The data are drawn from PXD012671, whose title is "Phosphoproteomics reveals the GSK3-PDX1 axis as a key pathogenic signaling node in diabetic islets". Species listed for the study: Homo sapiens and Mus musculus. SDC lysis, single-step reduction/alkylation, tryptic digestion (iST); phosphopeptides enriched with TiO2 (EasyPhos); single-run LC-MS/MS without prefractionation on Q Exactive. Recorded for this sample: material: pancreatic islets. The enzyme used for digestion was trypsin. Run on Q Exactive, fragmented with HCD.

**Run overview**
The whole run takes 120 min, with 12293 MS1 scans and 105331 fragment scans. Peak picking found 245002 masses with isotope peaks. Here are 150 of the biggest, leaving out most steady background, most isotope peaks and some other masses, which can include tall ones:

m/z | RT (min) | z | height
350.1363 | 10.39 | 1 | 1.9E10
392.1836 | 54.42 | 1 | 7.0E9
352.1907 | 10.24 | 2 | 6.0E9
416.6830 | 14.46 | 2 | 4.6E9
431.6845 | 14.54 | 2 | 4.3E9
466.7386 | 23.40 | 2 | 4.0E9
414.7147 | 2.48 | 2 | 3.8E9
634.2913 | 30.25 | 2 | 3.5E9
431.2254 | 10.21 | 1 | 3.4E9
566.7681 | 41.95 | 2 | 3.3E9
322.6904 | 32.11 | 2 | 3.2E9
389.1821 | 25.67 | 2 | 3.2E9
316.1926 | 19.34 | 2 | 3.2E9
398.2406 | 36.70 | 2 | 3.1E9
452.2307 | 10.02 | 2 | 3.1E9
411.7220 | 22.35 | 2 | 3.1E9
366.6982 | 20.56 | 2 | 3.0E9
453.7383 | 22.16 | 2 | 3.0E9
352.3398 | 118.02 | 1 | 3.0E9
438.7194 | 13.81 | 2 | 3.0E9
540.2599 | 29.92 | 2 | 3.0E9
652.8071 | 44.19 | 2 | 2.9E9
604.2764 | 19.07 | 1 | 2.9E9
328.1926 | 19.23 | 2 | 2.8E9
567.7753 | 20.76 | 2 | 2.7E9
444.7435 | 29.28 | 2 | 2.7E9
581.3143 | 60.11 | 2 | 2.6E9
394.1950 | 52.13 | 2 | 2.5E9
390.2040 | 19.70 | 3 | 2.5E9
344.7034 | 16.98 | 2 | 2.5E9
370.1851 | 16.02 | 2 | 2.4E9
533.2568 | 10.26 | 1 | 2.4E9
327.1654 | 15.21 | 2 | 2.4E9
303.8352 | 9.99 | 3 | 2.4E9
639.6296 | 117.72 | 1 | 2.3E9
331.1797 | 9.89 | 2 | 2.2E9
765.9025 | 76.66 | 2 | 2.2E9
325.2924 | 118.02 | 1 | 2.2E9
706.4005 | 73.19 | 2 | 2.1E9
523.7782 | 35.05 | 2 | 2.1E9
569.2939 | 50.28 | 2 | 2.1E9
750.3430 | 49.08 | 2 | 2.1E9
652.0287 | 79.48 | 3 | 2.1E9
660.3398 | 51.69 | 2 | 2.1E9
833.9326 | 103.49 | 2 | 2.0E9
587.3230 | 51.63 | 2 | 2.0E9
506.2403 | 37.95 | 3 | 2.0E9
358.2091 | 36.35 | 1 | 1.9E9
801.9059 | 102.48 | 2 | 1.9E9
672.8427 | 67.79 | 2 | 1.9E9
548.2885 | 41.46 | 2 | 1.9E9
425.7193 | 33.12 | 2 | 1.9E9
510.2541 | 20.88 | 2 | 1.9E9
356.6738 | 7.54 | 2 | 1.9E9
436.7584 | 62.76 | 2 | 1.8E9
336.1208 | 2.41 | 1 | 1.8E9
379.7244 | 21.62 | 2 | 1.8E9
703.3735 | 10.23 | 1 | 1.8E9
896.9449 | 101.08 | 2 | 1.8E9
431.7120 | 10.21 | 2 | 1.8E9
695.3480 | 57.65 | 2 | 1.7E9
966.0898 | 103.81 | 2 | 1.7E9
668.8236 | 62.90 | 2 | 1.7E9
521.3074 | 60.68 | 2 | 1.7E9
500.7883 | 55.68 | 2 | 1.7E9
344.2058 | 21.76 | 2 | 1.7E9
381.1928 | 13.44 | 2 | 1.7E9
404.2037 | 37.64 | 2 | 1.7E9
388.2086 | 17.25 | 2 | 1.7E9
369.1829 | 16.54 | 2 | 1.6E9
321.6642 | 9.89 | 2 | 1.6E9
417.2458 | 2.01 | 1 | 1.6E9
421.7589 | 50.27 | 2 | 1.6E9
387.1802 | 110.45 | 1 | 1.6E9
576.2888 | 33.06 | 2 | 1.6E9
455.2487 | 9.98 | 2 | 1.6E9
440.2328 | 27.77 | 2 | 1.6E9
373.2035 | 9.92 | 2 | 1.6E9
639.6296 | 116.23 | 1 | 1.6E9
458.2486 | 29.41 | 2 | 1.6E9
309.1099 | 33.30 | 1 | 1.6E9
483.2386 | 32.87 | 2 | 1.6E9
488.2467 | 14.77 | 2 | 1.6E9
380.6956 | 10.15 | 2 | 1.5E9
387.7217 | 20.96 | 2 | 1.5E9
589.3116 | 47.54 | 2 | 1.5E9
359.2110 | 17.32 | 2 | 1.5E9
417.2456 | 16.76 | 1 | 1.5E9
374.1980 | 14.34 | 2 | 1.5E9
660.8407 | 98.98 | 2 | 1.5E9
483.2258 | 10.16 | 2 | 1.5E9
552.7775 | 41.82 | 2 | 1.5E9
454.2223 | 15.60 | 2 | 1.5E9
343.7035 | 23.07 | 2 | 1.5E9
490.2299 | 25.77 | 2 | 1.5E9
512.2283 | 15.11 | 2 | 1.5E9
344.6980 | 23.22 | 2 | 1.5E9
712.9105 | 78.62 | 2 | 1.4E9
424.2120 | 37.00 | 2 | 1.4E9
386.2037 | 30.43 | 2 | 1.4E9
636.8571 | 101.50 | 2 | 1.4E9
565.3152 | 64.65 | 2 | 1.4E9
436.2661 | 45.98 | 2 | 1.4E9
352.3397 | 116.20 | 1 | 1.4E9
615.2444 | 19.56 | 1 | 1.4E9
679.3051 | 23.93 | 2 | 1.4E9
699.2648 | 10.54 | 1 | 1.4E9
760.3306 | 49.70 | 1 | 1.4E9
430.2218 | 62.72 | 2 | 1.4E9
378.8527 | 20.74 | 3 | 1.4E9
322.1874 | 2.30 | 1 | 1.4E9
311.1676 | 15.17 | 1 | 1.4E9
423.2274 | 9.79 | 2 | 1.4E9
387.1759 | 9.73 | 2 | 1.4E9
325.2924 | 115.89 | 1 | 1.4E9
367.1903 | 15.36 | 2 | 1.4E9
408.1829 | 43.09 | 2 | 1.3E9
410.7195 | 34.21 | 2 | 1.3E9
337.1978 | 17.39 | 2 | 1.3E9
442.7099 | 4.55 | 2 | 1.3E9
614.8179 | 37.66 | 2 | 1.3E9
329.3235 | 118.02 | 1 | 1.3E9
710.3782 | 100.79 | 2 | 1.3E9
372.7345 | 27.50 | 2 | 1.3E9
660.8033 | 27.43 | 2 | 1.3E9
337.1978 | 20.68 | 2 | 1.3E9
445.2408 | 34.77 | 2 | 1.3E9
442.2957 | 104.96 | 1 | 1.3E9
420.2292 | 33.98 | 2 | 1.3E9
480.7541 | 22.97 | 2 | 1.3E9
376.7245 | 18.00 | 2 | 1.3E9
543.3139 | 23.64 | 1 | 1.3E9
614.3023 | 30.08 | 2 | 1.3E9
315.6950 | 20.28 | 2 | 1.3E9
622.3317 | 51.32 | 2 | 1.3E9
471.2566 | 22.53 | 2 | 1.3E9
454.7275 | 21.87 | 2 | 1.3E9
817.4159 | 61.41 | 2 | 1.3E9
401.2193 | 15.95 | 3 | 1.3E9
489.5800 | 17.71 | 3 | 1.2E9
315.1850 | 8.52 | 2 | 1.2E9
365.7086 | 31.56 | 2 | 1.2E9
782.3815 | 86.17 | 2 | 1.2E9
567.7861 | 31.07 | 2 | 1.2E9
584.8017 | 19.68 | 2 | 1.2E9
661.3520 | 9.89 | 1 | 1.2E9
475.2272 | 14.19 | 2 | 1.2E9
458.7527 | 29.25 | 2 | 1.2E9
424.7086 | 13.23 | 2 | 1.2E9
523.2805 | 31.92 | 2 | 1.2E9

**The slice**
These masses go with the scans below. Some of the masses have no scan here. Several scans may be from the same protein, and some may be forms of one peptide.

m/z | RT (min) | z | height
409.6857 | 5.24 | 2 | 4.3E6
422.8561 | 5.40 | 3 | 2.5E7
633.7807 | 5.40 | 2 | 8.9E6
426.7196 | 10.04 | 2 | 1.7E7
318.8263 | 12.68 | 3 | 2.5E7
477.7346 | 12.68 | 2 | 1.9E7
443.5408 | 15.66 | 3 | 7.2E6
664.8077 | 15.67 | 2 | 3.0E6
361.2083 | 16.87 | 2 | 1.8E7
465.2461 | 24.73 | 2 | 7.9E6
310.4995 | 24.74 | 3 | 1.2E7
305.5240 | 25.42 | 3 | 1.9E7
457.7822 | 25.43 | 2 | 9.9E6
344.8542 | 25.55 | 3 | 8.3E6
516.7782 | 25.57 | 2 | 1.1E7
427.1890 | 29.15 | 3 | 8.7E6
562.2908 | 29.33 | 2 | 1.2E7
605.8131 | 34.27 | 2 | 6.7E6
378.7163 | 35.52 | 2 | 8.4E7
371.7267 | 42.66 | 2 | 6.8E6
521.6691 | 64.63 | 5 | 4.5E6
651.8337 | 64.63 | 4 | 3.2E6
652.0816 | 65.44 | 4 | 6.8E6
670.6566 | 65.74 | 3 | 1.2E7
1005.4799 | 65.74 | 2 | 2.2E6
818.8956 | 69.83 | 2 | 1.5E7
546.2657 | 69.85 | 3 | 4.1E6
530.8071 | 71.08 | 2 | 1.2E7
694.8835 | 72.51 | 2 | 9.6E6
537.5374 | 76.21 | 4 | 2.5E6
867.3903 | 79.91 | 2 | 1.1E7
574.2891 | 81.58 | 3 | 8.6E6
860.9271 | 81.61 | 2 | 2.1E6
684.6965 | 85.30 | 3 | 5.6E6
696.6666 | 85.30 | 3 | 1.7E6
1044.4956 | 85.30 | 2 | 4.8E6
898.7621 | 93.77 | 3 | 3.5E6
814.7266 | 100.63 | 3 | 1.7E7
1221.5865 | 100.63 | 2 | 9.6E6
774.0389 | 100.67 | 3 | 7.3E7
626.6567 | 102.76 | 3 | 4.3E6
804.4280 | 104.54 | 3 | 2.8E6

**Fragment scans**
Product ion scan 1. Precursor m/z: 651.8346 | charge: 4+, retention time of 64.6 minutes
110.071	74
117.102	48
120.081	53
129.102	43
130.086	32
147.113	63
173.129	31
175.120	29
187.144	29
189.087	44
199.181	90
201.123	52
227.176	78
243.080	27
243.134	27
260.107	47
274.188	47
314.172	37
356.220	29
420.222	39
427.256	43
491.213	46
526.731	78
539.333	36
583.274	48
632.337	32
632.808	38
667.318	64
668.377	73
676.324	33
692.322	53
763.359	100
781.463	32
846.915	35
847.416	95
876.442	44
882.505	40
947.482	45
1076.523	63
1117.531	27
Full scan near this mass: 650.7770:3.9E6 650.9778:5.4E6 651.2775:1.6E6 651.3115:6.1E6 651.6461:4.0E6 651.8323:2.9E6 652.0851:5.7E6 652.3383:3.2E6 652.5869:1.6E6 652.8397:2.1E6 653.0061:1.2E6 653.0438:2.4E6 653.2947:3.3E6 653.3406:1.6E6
Matches: {"FNSHESAAHAIVSVNGTTIEGHVVK": "fairly high"}
Marked peaks: H immonium (110.071); F immonium (120.081); y1-H2O (129.102); y1-NH3 (130.086); y1 (147.113); y3 2+ (173.129); b9 2+ (491.213); b10 2+ (526.731); y5 (539.333); b11 2+ (583.274); b12 2+ (632.808); b13-H2O 2+ (667.318); y6 (668.377); b13 2+ (676.324); y7 (781.463); y8 (882.505)

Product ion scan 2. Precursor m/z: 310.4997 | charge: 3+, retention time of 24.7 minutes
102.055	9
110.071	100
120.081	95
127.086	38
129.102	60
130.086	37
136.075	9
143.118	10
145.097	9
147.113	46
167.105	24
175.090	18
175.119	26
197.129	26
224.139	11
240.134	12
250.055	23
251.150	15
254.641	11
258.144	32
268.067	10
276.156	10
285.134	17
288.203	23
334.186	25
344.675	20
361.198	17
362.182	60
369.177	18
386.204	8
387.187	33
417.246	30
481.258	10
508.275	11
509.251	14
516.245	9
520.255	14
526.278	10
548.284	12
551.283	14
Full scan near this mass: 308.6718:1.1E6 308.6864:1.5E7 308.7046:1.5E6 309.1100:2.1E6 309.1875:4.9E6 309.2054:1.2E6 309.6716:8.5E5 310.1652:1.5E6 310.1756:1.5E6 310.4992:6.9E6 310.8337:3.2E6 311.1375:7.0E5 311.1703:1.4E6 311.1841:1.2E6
Matches: {"QLHFQEK": "high"}
Marked peaks: E immonium (102.055); H immonium (110.071); F immonium (120.081); y1-H2O (129.102); y1-NH3 (130.086); y1 (147.113); b2-H2O (224.139); int LH (251.150); y2-H2O (258.144); y2 (276.156); int HF (285.134); y5 2+ (344.675); b3-H2O (361.198); b3-NH3 (362.182); y3-H2O (386.204); y3-NH3 (387.187); b4-NH3 (509.251); b4 (526.278); y4 (551.283)

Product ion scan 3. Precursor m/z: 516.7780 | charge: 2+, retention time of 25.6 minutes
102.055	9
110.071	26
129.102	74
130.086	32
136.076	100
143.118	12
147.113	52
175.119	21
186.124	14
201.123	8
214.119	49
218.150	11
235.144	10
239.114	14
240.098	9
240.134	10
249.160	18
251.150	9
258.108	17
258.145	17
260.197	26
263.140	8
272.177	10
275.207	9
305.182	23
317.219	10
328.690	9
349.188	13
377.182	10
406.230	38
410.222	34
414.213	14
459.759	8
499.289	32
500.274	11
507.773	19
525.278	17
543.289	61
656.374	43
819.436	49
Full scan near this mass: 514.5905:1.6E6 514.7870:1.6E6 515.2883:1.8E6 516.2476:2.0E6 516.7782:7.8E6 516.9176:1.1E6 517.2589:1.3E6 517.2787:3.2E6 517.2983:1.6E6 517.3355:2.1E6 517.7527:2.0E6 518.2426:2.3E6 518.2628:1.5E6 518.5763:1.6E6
Matches: {"GGVYLHTSAK": "high"}
Marked peaks: H immonium (110.071); y1-H2O (129.102); y1-NH3 (130.086); Y immonium (136.076); y1 (147.113); a3 (186.124); y2-NH3 (201.123); b3 (214.119); y2 (218.150); int HT (239.114); int LH (251.150); y5-H2O 2+ (263.140); y3 (305.182); y6 2+ (328.690); a4 (349.188); b4 (377.182); y4 (406.230); y7 2+ (410.222); int YLH (414.213); y8 2+ (459.759); prec-H2O 2+ (507.773); y5-H2O (525.278); y5 (543.289); y6 (656.374); y7 (819.436)

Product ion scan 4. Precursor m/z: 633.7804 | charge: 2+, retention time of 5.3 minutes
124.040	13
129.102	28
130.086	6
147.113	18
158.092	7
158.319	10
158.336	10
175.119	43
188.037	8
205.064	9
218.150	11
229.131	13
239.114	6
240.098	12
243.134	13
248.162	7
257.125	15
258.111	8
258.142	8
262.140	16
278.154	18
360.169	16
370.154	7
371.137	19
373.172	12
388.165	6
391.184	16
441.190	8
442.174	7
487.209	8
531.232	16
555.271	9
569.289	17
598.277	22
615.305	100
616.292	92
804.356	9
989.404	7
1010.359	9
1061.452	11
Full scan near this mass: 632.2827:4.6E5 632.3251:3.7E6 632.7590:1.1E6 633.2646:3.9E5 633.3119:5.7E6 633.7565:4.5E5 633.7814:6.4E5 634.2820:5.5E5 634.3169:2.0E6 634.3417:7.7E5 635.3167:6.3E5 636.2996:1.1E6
Matches: {"KKEEEDDDMK": "fairly high"}
Marked peaks: y1-H2O (129.102); y1-NH3 (130.086); y1 (147.113); y2 (278.154); b8 (989.404); y8 (1010.359)

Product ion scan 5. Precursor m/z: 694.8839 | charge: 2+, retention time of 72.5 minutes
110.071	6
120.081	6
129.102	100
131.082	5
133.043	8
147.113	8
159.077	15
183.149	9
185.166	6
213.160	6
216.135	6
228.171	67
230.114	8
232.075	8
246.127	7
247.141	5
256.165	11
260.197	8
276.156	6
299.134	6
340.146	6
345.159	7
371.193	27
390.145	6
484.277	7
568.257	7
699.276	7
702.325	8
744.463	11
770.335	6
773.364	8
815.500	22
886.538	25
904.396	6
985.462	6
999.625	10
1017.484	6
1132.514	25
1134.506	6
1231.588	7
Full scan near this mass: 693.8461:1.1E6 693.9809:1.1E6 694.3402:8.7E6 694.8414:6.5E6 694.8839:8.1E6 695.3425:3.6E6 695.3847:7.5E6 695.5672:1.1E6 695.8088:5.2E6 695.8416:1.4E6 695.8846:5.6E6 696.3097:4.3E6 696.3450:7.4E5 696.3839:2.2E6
Matches: {"SAAC(cam)LAAGNTLVLK": "high"}
Marked peaks: y1-H2O (129.102); a2 (131.082); C(cam) immonium (133.043); y1 (147.113); b2 (159.077); b3 (230.114); int LAA (256.165); y2 (260.197); int AC(cam)L (345.159); b4 (390.145); b8 (702.325); y7 (744.463); y8 (815.500); y9 (886.538); y10 (999.625)

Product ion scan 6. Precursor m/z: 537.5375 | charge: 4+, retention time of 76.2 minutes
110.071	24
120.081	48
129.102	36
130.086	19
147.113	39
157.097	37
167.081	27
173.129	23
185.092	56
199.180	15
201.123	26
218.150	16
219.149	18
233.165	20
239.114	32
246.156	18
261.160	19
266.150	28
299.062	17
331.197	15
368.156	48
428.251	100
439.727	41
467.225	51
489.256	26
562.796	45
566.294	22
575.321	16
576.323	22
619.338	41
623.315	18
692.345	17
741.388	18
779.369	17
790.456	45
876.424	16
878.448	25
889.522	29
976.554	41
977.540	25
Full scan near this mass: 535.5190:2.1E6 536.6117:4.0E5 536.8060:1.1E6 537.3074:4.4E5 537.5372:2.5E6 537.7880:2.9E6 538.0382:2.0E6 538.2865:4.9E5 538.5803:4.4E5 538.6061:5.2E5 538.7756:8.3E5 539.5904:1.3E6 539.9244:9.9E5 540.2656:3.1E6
Matches: {"THEVVGSSLLFVHDHTGLAK": "high"}
Marked peaks: H immonium (110.071); F immonium (120.081); y1-H2O (129.102); y1-NH3 (130.086); y1 (147.113); int VG (157.097); y2-NH3 (201.123); y2 (218.150); int LF-CO (233.165); b2 (239.114); int LF (261.160); b3 (368.156); y8 2+ (439.727); b4 (467.225); y10 2+ (562.796); b5 (566.294); y11 2+ (619.338); b6 (623.315); y7 (741.388); b8-H2O (779.369); y8 (878.448)

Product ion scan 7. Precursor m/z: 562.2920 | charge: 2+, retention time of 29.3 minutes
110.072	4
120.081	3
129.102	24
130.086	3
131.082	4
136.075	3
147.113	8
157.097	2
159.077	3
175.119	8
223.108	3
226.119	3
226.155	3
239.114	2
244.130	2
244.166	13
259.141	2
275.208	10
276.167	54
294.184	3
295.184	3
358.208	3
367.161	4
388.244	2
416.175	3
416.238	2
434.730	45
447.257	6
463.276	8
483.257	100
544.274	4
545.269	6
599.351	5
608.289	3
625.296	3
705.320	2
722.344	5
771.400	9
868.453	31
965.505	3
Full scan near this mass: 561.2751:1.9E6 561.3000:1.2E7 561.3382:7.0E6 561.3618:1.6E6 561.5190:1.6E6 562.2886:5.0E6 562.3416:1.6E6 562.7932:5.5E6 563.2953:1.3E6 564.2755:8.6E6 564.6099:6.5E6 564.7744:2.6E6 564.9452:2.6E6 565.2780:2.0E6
Matches: {"ASPPGDLQNPK": "high"}
Marked peaks: y1-H2O (129.102); y1-NH3 (130.086); a2 (131.082); y1 (147.113); b2 (159.077); y2-H2O (226.155); y2 (244.166); y3 (358.208); int PPGD (367.161); y8 2+ (434.730); y9 2+ (483.257); y5 (599.351); int PGDLQN (625.296); y7 (771.400); y8 (868.453); y9 (965.505)

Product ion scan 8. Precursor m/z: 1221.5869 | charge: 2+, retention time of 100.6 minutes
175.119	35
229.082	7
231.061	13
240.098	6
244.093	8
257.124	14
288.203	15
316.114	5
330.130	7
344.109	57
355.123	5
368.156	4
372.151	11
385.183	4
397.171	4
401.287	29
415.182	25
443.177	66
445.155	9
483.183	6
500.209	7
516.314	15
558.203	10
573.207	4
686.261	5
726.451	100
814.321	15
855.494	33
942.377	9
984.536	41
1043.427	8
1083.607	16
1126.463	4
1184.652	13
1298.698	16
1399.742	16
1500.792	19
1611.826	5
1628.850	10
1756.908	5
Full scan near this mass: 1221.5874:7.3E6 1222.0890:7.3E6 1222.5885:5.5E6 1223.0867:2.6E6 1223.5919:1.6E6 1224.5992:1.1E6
Matches: {"(ac)-ADDVDQQQTTNTVEEPLDLIR": "high"}
Marked peaks: y1 (175.119); b2 (229.082); int DD (231.061); int DQ (244.093); int QQ (257.124); y2 (288.203); a3 (316.114); int DDV (330.130); b3 (344.109); int DQQ (372.151); int QQQ (385.183); y3 (401.287); a4 (415.182); b4 (443.177); int DDVD (445.155); int DQQQ (500.209); y4 (516.314); b5 (558.203); b6 (686.261); y6 (726.451); b7 (814.321); y7 (855.494); b8 (942.377); y8 (984.536); b9 (1043.427); y9 (1083.607); b10-H2O (1126.463); y10 (1184.652); y11 (1298.698); y12 (1399.742); y13 (1500.792); y14-NH3 (1611.826); y14 (1628.850); y15 (1756.908)

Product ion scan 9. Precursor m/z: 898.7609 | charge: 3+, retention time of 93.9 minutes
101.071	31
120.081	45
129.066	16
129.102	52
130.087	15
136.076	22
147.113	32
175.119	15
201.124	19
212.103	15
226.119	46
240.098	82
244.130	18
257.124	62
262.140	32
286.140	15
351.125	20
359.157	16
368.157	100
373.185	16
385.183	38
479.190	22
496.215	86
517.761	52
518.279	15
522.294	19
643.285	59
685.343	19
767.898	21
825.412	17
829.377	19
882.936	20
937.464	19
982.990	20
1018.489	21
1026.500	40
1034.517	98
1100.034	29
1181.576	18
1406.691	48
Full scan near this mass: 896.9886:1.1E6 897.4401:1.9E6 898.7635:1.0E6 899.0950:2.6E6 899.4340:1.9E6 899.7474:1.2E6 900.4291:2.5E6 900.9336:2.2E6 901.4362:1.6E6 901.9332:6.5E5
Matches: {"(pyro)-QQQQFSSLDDKPQFPGASAEFIDK": "high"}
Marked peaks: Q immonium (101.071); F immonium (120.081); int GA (129.066); y1-H2O (129.102); y1-NH3 (130.087); y1 (147.113); int SL (201.124); a2 (212.103); int PQ (226.119); b2 (240.098); y2-H2O (244.130); int QQ (257.124); y2 (262.140); int DDK (359.157); b3 (368.157); int PQF (373.185); int QQQ (385.183); b4-NH3 (479.190); b4 (496.215); y10 2+ (517.761); y4 (522.294); b5 (643.285); y14 2+ (767.898); y15 2+ (825.412); y9 (937.464); y18 2+ (982.990); y19 2+ (1026.500); y10 (1034.517); y20 2+ (1100.034); y11 (1181.576); y13 (1406.691)

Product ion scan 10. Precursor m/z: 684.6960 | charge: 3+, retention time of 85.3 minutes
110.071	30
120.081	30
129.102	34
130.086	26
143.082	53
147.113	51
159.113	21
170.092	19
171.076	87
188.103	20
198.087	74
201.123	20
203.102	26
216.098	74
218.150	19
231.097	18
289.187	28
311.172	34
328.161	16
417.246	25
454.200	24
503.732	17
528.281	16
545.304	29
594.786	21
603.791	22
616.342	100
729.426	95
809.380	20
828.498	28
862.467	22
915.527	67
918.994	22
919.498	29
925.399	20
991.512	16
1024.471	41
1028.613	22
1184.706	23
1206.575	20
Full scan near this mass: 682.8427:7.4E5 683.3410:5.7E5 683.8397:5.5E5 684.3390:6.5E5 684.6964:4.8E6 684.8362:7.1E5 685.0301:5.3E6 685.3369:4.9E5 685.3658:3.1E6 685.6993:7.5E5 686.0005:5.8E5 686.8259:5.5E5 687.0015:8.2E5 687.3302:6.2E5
Matches: {"(cam)-GTLSDEHAGVISVLAQQAAK": "medium"}
Marked peaks: H immonium (110.071); y1-H2O (129.102); y1-NH3 (130.086); int AA (143.082); y1 (147.113); a2 (188.103); b2-H2O (198.087); y2-NH3 (201.123); b2 (216.098); y2 (218.150); y3 (289.187); b3-H2O (311.172); int AQQ (328.161); y4 (417.246); b9-H2O 2+ (454.200); b10-H2O 2+ (503.732); y5-NH3 (528.281); y5 (545.304); b12-H2O 2+ (603.791); y6 (616.342); y7 (729.426); y8 (828.498); y9 (915.527); y18 2+ (918.994); y18 2+ M+1 (919.498); b9 (925.399); b10 (1024.471); y10 (1028.613); y12 (1184.706); b12-H2O (1206.575)

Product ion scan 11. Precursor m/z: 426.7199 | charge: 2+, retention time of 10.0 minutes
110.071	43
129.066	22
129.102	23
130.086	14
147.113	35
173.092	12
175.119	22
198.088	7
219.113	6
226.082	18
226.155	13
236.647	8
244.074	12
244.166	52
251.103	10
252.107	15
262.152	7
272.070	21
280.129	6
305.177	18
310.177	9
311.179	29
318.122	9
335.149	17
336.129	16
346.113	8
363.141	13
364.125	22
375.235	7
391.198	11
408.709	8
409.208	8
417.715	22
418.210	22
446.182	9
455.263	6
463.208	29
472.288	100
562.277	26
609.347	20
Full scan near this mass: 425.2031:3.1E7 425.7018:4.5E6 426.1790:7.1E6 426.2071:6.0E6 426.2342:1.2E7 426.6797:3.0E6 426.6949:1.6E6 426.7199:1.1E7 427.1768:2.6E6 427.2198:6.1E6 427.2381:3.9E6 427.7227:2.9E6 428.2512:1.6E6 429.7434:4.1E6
Matches: {"QDHPISR": "high"}
Marked peaks: H immonium (110.071); y1 (175.119); b2-H2O (226.082); y4 2+ (236.647); y2 (262.152); y5 2+ (305.177); b3-H2O (363.141); b3-NH3 (364.125); y3 (375.235); prec-H2O 2+ (417.715); prec-NH3 2+ (418.210); y4-NH3 (455.263); y4 (472.288); y5 (609.347)

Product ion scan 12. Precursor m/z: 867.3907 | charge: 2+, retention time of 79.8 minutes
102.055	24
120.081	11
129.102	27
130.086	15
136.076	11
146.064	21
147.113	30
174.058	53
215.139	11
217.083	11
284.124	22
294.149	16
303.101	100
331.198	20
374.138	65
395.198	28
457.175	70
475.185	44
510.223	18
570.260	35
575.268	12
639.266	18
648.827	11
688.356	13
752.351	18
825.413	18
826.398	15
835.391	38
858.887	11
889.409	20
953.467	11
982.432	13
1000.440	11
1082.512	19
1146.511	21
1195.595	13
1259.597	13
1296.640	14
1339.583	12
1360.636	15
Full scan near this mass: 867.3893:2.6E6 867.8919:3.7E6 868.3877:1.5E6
Matches: {"(ac)-MEATLEQHLEDTM(ox)K": "high"}
Marked peaks: E immonium (102.055); y1-H2O (129.102); y1-NH3 (130.086); a1 (146.064); y1 (147.113); b1 (174.058); int TL (215.139); int DT (217.083); y2 (294.149); b2 (303.101); y3-CH4SO (331.198); b3 (374.138); y3 (395.198); b4-H2O (457.175); b4 (475.185); y4 (510.223); b5-H2O (570.260); y5-CH4SO (575.268); y5 (639.266); y6-CH4SO (688.356); y6 (752.351); y7-CH4SO (825.413); prec-CH4SO 2+ (835.391); y7 (889.409); y8-CH4SO (953.467); b8 (982.432); y8-NH3 (1000.440); y9-CH4SO (1082.512); y9 (1146.511); y10-CH4SO (1195.595); y10 (1259.597); y11-CH4SO (1296.640); b11 (1339.583); y11 (1360.636)

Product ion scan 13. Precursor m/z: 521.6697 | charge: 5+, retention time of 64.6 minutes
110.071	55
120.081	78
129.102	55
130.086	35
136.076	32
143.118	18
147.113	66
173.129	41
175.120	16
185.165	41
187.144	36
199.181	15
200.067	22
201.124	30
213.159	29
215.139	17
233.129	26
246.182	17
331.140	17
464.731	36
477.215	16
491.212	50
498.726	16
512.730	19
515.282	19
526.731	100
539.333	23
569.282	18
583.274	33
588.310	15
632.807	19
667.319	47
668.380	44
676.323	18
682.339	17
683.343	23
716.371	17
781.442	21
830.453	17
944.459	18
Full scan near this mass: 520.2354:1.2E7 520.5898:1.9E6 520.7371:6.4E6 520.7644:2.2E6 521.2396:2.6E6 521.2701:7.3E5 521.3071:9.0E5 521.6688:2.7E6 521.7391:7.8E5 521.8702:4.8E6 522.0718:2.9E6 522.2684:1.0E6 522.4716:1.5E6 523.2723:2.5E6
Same neutral mass as scan 1, in a different charge state and at about the same time. Shared peaks include that scan's b10 2+, b11 2+, b12 2+, b13 2+, y1, y3 2+, y5 and y6.
Matches: {"FNSHESAAHAIVSVNGTTIEGHVVK": "fairly high"}
Marked peaks: H immonium (110.071); F immonium (120.081); y1-H2O (129.102); y1-NH3 (130.086); y1 (147.113); y3 2+ (173.129); int IV-CO (185.165); int TI-CO (187.144); int IV (213.159); int TI (215.139); y2 (246.182); b3-H2O (331.140); b9 2+ (491.212); b10 2+ (526.731); y5 (539.333); b11 2+ (583.274); b12 2+ (632.807); b13-H2O 2+ (667.319); y6 (668.380); b13 2+ (676.323)

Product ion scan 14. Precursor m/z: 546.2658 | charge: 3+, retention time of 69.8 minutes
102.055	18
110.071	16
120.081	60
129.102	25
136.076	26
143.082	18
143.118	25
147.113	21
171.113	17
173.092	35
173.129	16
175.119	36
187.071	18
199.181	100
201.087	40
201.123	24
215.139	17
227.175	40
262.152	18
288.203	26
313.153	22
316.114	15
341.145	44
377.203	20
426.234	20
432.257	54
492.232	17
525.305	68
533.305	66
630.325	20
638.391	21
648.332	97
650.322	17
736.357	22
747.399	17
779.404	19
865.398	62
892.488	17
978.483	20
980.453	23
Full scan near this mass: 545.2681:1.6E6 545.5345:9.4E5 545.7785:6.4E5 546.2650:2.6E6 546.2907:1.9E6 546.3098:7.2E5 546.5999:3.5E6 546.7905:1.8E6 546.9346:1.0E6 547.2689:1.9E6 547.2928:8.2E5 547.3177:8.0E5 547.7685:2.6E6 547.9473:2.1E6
Matches: {"AAFGEEVDAVDTGISR": "fairly high"}
Marked peaks: E immonium (102.055); F immonium (120.081); b2 (143.082); y1 (175.119); y2 (262.152); int GEE (316.114); y4 (432.257); y5 (533.305); y6-H2O (630.325); y6 (648.332); y7 (747.399)

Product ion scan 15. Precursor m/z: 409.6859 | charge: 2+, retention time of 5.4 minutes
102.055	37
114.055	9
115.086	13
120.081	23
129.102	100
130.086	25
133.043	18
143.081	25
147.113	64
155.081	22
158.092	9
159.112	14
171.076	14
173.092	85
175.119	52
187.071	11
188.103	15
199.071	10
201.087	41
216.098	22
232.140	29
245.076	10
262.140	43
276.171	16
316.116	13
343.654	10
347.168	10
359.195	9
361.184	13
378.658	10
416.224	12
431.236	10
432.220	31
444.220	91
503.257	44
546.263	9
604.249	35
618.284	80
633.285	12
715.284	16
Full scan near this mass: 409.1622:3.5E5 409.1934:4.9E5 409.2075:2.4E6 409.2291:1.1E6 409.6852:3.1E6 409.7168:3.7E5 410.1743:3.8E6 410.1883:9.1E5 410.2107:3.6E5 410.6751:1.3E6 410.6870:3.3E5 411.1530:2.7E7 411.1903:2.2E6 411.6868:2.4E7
Matches: {"AEDAAEGR": "high"}
Marked peaks: E immonium (102.055); y1-NH3 (158.092); a2 (173.092); y1 (175.119); b2 (201.087); y2 (232.140); b3 (316.116); y3 (361.184); y4 (432.220); y5 (503.257); y6 (618.284)

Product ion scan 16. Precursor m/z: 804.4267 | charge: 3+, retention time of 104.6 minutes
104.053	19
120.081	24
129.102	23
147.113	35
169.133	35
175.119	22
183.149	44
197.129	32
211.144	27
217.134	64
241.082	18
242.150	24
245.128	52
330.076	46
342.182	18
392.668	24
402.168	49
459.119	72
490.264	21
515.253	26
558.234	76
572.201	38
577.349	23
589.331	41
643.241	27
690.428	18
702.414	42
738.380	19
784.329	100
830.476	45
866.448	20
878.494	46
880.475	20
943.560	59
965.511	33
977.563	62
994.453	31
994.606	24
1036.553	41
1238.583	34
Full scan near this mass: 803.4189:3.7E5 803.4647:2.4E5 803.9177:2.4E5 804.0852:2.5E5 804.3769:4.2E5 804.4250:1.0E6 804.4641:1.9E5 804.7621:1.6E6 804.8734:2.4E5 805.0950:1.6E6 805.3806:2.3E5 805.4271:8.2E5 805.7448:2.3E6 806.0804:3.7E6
Matches: {"AVVHGILMGVPVPFPIPEPD(-h2o)GC(cam)K": "low"}
Marked peaks: M immonium (104.053); F immonium (120.081); y1-H2O (129.102); y1 (147.113); int PFP (342.182); y7 2+ (392.668); y5 (558.234); b6 (577.349); b7 (690.428); y7 (784.329); b9 (878.494); y18-H2O 2+ (965.511); b10 (977.563); y9 (994.453); y11 (1238.583)

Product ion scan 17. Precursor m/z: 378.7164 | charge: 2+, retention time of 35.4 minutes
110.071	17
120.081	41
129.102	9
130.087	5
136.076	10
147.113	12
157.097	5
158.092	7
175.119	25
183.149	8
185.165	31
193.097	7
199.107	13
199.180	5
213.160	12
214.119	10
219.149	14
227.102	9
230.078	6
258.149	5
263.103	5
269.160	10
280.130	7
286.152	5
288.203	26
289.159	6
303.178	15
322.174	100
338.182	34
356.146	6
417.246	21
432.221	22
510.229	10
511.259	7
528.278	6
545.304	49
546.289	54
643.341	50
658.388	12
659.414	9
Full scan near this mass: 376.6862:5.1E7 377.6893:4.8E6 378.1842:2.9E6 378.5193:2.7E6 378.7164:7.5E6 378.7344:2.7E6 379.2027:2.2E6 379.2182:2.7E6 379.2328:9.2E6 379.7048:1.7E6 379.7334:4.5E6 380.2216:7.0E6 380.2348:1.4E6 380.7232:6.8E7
Matches: {"LPGENVK": "medium"}
Marked peaks: y1-H2O (129.102); y1-NH3 (130.087); y1 (147.113); a2 (183.149); y6 2+ (322.174); y5-H2O (528.278); y5 (546.289); y6 (643.341)

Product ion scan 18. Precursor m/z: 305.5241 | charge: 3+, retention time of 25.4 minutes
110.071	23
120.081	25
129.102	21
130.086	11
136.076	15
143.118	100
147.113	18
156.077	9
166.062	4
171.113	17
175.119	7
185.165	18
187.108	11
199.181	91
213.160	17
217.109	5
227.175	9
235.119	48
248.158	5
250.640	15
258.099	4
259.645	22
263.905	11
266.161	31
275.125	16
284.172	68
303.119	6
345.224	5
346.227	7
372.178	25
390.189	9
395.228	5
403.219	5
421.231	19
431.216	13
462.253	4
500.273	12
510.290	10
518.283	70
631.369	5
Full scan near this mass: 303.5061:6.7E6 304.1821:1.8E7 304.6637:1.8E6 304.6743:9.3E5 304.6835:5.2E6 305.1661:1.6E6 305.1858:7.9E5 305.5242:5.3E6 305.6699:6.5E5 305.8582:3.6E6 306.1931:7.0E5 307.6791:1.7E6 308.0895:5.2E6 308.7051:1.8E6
Matches: {"AVLIPHHK": "high"}
Marked peaks: H immonium (110.071); y1-H2O (129.102); y1-NH3 (130.086); a2 (143.118); y1 (147.113); b2 (171.113); int VL-CO (185.165); int LI-CO (199.181); int VL (213.160); int LI (227.175); int PH (235.119); y4 2+ (259.645); y2-H2O (266.161); int HH (275.125); y2 (284.172); int PHH (372.178); y3-H2O (403.219); y3 (421.231); y4-H2O (500.273); y4 (518.283); y5 (631.369)

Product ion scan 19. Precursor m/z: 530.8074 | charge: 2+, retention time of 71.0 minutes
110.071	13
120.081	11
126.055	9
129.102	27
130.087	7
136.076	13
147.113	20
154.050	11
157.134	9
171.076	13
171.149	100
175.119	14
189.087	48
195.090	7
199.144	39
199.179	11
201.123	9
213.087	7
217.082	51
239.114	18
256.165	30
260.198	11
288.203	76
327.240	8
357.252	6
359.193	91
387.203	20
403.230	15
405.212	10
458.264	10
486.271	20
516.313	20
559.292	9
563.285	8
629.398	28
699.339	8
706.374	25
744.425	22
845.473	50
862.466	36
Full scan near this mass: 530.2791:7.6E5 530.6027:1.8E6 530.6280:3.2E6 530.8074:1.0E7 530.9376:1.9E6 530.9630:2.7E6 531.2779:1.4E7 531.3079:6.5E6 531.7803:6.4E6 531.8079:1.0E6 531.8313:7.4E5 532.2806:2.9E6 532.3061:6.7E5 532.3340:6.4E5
Matches: {"VVGVFTVPDK": "high"}
Marked peaks: F immonium (120.081); y1-H2O (129.102); y1-NH3 (130.087); y1 (147.113); a2 (171.149); b2 (199.144); int TV (201.123); int PD (213.087); b3 (256.165); y3 (359.193); y7 2+ (403.230); int GVFT (405.212); y4 (458.264); y6 (706.374); y8 (862.466)

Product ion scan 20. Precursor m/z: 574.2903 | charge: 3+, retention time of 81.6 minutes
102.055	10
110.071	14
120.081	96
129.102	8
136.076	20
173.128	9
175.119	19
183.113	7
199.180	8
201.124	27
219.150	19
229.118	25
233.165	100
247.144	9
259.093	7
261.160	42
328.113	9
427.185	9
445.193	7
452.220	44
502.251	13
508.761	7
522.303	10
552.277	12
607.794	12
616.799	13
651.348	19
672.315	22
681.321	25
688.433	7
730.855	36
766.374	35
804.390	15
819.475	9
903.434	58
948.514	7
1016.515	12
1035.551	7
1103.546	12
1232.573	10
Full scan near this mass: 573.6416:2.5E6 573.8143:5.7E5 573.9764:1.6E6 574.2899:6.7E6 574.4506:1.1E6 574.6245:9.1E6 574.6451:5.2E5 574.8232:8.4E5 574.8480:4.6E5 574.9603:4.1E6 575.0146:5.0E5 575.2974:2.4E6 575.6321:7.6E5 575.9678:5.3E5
Matches: {"LFVEESIHDEFVTR": "high"}
Marked peaks: E immonium (102.055); H immonium (110.071); F immonium (120.081); int SI-CO (173.128); y1 (175.119); int SI-H2O (183.113); int SI (201.124); int FV-CO (219.150); int VE (229.118); a2 (233.165); int FV (247.144); int EE (259.093); b2 (261.160); int VEES (445.193); y7 2+ (452.220); y8 2+ (508.761); y4 (522.303); y9 2+ (552.277); y10-H2O 2+ (607.794); y10 2+ (616.799); y5 (651.348); y11-H2O 2+ (672.315); y11 2+ (681.321); y12 2+ (730.855); y6 (766.374); y13 2+ (804.390); y7 (903.434); y8 (1016.515); y9 (1103.546)

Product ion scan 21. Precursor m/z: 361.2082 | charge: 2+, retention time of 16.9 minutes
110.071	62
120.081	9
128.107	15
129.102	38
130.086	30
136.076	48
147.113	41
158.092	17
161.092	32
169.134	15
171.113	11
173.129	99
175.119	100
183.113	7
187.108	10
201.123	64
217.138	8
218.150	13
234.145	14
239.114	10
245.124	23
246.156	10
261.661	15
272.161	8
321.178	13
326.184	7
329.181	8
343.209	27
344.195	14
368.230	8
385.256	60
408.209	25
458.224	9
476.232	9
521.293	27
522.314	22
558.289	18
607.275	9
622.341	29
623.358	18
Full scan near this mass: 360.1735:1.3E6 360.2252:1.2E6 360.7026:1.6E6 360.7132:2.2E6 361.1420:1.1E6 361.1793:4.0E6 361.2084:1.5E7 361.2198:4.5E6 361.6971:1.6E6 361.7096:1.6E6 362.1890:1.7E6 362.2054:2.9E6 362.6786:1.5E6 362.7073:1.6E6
Matches: {"VTLSSSK": "high"}
Marked peaks: y1-H2O (129.102); y1-NH3 (130.086); y1 (147.113); a2 (173.129); b2-H2O (183.113); b2 (201.123); y2 (234.145); y3 (321.178); y4 (408.209); y5 (521.293); y6 (622.341)

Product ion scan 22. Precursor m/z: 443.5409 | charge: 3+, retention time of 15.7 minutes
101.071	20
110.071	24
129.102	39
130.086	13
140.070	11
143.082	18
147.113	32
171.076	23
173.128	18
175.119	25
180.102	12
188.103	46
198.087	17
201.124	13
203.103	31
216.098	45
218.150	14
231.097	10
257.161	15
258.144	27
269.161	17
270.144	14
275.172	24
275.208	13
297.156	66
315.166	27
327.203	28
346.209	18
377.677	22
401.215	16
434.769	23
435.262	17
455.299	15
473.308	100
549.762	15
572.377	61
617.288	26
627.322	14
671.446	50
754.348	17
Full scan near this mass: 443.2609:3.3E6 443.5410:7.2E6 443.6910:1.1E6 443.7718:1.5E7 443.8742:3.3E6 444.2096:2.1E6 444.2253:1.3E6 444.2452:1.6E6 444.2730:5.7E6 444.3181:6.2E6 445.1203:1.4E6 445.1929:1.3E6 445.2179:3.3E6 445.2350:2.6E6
Matches: {"TEGSSLHSEPER": "fairly high"}
Marked peaks: H immonium (110.071); y1 (175.119); a2 (203.103); b2 (231.097); y6 2+ (377.677); y3 (401.215); y10 2+ (549.762); y5 (617.288); y6 (754.348)
Another precursor seems to contribute: NTVVPTKK/2 at m/z 443.77, with y1 (147.113); b2 (216.098); y2 (275.208); b3 (315.166); y4 (473.308); y5 (572.377); y6 (671.446)

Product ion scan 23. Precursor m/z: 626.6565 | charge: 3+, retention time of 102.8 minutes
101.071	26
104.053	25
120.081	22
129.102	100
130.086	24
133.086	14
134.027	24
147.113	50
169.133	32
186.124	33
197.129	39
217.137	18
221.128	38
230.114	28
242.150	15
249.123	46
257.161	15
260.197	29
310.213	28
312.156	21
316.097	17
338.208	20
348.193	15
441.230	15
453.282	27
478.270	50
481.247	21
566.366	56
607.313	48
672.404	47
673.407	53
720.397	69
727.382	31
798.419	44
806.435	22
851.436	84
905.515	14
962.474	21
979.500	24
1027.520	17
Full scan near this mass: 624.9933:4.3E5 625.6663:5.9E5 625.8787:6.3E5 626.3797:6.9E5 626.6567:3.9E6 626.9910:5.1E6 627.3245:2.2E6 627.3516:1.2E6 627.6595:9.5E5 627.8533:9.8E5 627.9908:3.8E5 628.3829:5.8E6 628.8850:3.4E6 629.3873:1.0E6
Matches: no confident match

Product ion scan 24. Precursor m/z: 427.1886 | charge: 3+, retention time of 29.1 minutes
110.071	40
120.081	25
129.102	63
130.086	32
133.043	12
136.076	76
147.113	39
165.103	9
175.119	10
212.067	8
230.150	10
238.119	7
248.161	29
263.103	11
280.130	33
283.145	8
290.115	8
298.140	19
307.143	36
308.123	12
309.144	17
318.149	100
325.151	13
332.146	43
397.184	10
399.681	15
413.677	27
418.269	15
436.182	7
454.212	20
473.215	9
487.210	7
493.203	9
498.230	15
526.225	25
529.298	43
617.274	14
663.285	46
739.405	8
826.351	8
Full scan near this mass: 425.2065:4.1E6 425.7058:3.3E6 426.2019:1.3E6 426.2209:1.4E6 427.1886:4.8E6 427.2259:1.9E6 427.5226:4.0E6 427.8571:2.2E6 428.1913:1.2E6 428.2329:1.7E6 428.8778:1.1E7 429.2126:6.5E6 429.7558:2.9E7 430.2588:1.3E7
Matches: {"(pyro)-QREEHYFC(cam)K": "high"}
Marked peaks: H immonium (110.071); F immonium (120.081); y1-H2O (129.102); y1-NH3 (130.086); C(cam) immonium (133.043); Y immonium (136.076); y1 (147.113); y2-NH3 (290.115); y2 (307.143); y4 2+ (309.144); b5 2+ (332.146); b3 (397.184); b6 2+ (413.677); y3 (454.212); b7 2+ (487.210); a4 (498.230); b4 (526.225); y4 (617.274); b5 (663.285); b6 (826.351)

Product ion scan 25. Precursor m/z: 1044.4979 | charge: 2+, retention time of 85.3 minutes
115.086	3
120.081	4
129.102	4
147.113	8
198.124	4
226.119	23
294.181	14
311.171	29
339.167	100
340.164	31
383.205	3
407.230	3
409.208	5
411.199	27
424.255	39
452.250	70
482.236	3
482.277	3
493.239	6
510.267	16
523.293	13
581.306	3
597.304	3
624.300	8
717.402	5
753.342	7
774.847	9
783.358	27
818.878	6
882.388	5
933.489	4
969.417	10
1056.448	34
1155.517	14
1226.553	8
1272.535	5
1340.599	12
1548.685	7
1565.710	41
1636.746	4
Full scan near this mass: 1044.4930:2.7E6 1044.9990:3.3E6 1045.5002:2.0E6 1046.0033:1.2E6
Matches: {"(pyro)-QNLLAPQNAVSSEETNDFK": "high"}
Marked peaks: F immonium (120.081); y1-H2O (129.102); y1 (147.113); int PQ-CO (198.124); int PQ (226.119); y2 (294.181); a3 (311.171); b3 (339.167); int PQN (340.164); y3 (409.208); int APQN (411.199); a4 (424.255); b4 (452.250); int PQNAV (510.267); b5 (523.293); y5 (624.300); y6 (753.342); y14-NH3 2+ (774.847); y14 2+ (783.358); y15 2+ (818.878); y7 (882.388); y8 (969.417); y9 (1056.448); y10 (1155.517); y11 (1226.553); y12 (1340.599); y14-NH3 (1548.685); y14 (1565.710); y15 (1636.746)

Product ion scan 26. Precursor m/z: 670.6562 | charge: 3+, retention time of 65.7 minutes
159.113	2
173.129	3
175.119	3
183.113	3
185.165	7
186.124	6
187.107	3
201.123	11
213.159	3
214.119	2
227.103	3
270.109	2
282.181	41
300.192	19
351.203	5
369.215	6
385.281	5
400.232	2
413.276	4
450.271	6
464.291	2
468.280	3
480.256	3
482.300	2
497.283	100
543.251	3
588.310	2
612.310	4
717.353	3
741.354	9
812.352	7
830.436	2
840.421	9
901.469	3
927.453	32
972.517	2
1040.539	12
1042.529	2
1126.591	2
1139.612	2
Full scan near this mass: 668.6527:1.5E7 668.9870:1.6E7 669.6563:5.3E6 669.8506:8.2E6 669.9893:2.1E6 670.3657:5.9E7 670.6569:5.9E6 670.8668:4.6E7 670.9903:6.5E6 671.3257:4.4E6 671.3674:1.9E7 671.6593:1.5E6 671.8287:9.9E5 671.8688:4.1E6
Matches: {"REEGAPGDPEAALEDNLAR": "fairly high"}
Marked peaks: y1 (175.119); b5 (543.251); y5 (588.310); y6 (717.353); b8 (812.352); y7 (830.436); y8 (901.469); y9 (972.517)
Another precursor seems to contribute: LSVISVEDPPQR/2 at m/z 670.37, with b2 (201.123); b3 (300.192); y3 (400.232); b4 (413.276); y4 (497.283); y5 (612.310); y6 (741.354); y7 (840.421); y8 (927.453); y9 (1040.539); y10 (1139.612)

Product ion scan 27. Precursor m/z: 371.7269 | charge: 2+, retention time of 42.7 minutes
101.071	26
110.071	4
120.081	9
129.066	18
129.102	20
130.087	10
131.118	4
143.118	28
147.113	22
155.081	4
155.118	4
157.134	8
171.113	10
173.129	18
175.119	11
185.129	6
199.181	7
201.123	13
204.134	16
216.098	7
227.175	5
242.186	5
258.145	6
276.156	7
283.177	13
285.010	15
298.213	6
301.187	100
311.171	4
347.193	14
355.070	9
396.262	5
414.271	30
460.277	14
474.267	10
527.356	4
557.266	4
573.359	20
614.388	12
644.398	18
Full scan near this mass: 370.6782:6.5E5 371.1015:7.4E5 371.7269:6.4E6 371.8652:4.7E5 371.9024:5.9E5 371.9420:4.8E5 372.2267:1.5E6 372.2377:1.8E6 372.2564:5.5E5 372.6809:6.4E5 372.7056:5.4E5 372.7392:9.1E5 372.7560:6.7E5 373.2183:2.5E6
Matches: {"GASLLPGK": "high"}
Marked peaks: a2 (101.071); b2 (129.066); y1-H2O (129.102); y1-NH3 (130.087); y1 (147.113); int PG (155.081); int SL-CO (173.129); int LL-CO (199.181); int SL (201.123); y2 (204.134); b3 (216.098); int LL (227.175); y3-H2O (283.177); y3 (301.187); b4-H2O (311.171); y4-H2O (396.262); y4 (414.271); y5 (527.356); y6 (614.388)

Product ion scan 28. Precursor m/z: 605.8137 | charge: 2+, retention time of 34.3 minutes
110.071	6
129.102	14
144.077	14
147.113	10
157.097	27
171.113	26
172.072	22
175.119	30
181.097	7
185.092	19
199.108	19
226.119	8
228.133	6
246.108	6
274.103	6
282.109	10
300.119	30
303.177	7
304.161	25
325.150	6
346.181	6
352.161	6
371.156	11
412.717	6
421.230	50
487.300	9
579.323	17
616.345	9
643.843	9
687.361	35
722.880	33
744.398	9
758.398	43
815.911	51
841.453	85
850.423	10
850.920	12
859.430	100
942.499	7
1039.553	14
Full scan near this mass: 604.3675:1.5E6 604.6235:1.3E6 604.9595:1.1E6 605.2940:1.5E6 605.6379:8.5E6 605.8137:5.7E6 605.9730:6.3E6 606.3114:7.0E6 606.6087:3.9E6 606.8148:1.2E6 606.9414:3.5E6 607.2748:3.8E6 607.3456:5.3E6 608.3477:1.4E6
Matches: {"(cam)-GGPTPQEAIQR": "medium"}
Marked peaks: a2 (144.077); b2 (172.072); y1 (175.119); y2 (303.177); b4-H2O (352.161); y7-NH3 2+ (412.717); y7 2+ (421.230); y4 (487.300); y5 (616.345); y6 (744.398); y7 (841.453); y8 (942.499); y9 (1039.553)

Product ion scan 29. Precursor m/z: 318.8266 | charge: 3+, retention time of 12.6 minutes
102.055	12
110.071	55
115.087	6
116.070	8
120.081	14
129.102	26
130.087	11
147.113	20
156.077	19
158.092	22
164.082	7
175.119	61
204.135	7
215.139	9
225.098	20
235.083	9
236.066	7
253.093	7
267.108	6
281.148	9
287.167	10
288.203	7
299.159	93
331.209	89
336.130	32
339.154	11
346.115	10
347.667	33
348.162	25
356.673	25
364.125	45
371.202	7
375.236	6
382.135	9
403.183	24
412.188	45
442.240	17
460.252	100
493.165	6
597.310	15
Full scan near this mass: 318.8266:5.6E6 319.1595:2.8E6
Matches: {"IEN(deam)HEGVR": "high"}
Marked peaks: E immonium (102.055); H immonium (110.071); y1-NH3 (158.092); y1 (175.119); a2 (215.139); int N(deam)H-CO (225.098); int N(deam)H (253.093); int HE (267.108); y5 2+ (299.159); y3 (331.209); y6-H2O 2+ (347.667); y6-NH3 2+ (348.162); y6 2+ (356.673); int EN(deam)H-H2O (364.125); int EN(deam)H (382.135); y7-H2O 2+ (412.188); y4-H2O (442.240); y4 (460.252); y5 (597.310)

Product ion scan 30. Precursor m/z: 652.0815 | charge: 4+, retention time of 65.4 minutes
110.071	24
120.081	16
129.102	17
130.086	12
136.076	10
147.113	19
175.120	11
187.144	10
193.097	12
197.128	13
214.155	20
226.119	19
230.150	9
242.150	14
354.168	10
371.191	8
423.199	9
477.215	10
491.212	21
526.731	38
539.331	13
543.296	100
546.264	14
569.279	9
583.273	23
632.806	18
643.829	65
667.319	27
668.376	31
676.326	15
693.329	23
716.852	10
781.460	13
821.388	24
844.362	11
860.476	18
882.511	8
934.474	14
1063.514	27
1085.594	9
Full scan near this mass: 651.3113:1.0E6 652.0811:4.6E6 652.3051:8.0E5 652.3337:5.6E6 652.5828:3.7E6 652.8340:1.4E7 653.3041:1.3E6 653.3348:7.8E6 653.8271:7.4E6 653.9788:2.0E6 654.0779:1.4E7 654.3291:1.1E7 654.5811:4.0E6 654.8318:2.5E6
Compared with scan 13, the neutral mass is about 0.98 Da heavier. Recurring here: scan 13's b9 2+, b10 2+, b11 2+, b12 2+, b13 2+, y1, y5 and y6.
Matches: {"FNSHESAAHAIVSVN(deam)GTTIEGHVVK": "medium"}
Marked peaks: H immonium (110.071); F immonium (120.081); y1-H2O (129.102); y1-NH3 (130.086); y1 (147.113); int EGHV (423.199); b9 2+ (491.212); b10 2+ (526.731); y5 (539.331); b11 2+ (583.273); b12 2+ (632.806); b13-H2O 2+ (667.319); y6 (668.376); b13 2+ (676.326); b14-H2O 2+ (716.852); y7 (781.460); b8 (844.362); y8 (882.511)

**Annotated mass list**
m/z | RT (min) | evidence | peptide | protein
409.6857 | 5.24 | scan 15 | AEDAAEGR | MAN1A1
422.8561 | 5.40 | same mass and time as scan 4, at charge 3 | KKEEEDDDMK | CHMP4B
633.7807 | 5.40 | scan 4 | KKEEEDDDMK | CHMP4B
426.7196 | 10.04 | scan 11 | QDHPISR | BCKDHA
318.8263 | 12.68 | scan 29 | IEN(deam)HEGVR | PKM
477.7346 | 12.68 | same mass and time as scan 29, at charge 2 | IEN(deam)HEGVR | PKM
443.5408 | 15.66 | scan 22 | TEGSSLHSEPER | ITPKC
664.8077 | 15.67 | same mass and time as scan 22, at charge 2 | TEGSSLHSEPER | ITPKC
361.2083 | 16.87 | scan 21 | VTLSSSK | WASHC2A
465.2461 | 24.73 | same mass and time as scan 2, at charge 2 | QLHFQEK | SEC23IP
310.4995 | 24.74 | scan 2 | QLHFQEK | SEC23IP
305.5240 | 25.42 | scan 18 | AVLIPHHK | SEC23IP
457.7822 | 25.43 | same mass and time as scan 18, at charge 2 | AVLIPHHK | SEC23IP
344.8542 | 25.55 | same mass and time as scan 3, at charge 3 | GGVYLHTSAK | TBC1D17
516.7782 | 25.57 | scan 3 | GGVYLHTSAK | TBC1D17
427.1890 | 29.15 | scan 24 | (pyro)-QREEHYFC(cam)K | MACROD1
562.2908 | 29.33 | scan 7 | ASPPGDLQNPK | DFFA
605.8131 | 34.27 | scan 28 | (cam)-GGPTPQEAIQR (uncertain) | CHMP4B, if the peptide is right
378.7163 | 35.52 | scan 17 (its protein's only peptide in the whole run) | LPGENVK (uncertain) | CBLB, if the peptide is right (rests on one peptide)
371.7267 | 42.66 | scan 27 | GASLLPGK | WASHC2A (or a close relative)
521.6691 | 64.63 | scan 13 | FNSHESAAHAIVSVNGTTIEGHVVK | TIA1
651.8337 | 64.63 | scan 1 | FNSHESAAHAIVSVNGTTIEGHVVK | TIA1
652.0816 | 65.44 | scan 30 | FNSHESAAHAIVSVN(deam)GTTIEGHVVK (uncertain) | TIA1, if the peptide is right
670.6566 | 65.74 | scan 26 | REEGAPGDPEAALEDNLAR | MAN1A1
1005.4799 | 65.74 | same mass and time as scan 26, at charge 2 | REEGAPGDPEAALEDNLAR | MAN1A1
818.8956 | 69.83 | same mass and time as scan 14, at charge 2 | AAFGEEVDAVDTGISR | DFFA
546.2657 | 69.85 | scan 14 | AAFGEEVDAVDTGISR | DFFA
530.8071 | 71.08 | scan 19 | VVGVFTVPDK | ALDH1L2 (or a close relative)
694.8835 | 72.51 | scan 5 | SAAC(cam)LAAGNTLVLK | ALDH1L2
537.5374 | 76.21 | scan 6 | THEVVGSSLLFVHDHTGLAK | ITPKC
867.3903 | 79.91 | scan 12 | (ac)-MEATLEQHLEDTM(ox)K | LAMTOR5
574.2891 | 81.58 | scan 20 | LFVEESIHDEFVTR | ALDH1L2
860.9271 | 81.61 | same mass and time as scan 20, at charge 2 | LFVEESIHDEFVTR | ALDH1L2
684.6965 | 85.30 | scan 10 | (cam)-GTLSDEHAGVISVLAQQAAK (uncertain) | LAMTOR5, if the peptide is right
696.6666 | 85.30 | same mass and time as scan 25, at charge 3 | (pyro)-QNLLAPQNAVSSEETNDFK | SPP1
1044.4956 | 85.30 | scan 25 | (pyro)-QNLLAPQNAVSSEETNDFK | SPP1
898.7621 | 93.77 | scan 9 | (pyro)-QQQQFSSLDDKPQFPGASAEFIDK | BCKDHA
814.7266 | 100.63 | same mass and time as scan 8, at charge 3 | (ac)-ADDVDQQQTTNTVEEPLDLIR | LSM3
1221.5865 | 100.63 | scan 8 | (ac)-ADDVDQQQTTNTVEEPLDLIR | LSM3
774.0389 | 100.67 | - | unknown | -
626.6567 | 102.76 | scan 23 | unknown | -
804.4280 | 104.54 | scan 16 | AVVHGILMGVPVPFPIPEPD(-h2o)GC(cam)K (only a guess) | NPC2, if the peptide is right

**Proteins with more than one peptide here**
- Scans 2 and 18: 2 peptides of SEC23-interacting protein (SEC23IP, Q9Y6Y8). These scans cover residues 617-623 and 843-850 of its 1000 residues.
- Scans 5, 19 and 20: 3 peptides of Mitochondrial 10-formyltetrahydrofolate dehydrogenase (ALDH1L2, Q3SY69). These scans cover residues 48-57, 605-618 and 734-747 of its 923 residues. 1 of the peptides could also come from a close relative.
- Scans 6 and 22: 2 peptides of Inositol-trisphosphate 3-kinase C (ITPKC, Q96DU7). These scans cover residues 62-73 and 614-633 of its 683 residues.
- Scans 7 and 14: 2 peptides of DNA fragmentation factor subunit alpha (DFFA, O00273). These scans cover residues 214-229 and 314-324 of its 331 residues.
- Scans 9 and 11: 2 peptides of 2-oxoisovalerate dehydrogenase subunit alpha, mitochondrial (BCKDHA, P12694). These scans cover residues 41-64 and 357-363 of its 445 residues.
- Scans 15 and 26: 2 peptides of Mannosyl-oligosaccharide 1,2-alpha-mannosidase IA (MAN1A1, P33908). These scans cover residues 94-101 and 105-123 of its 653 residues.
- Scans 21 and 27: 2 peptides of WASH complex subunit 2A (WASHC2A, Q641Q2). These scans cover residues 517-523 and 558-565 of its 1341 residues. 1 of the peptides could also come from a close relative.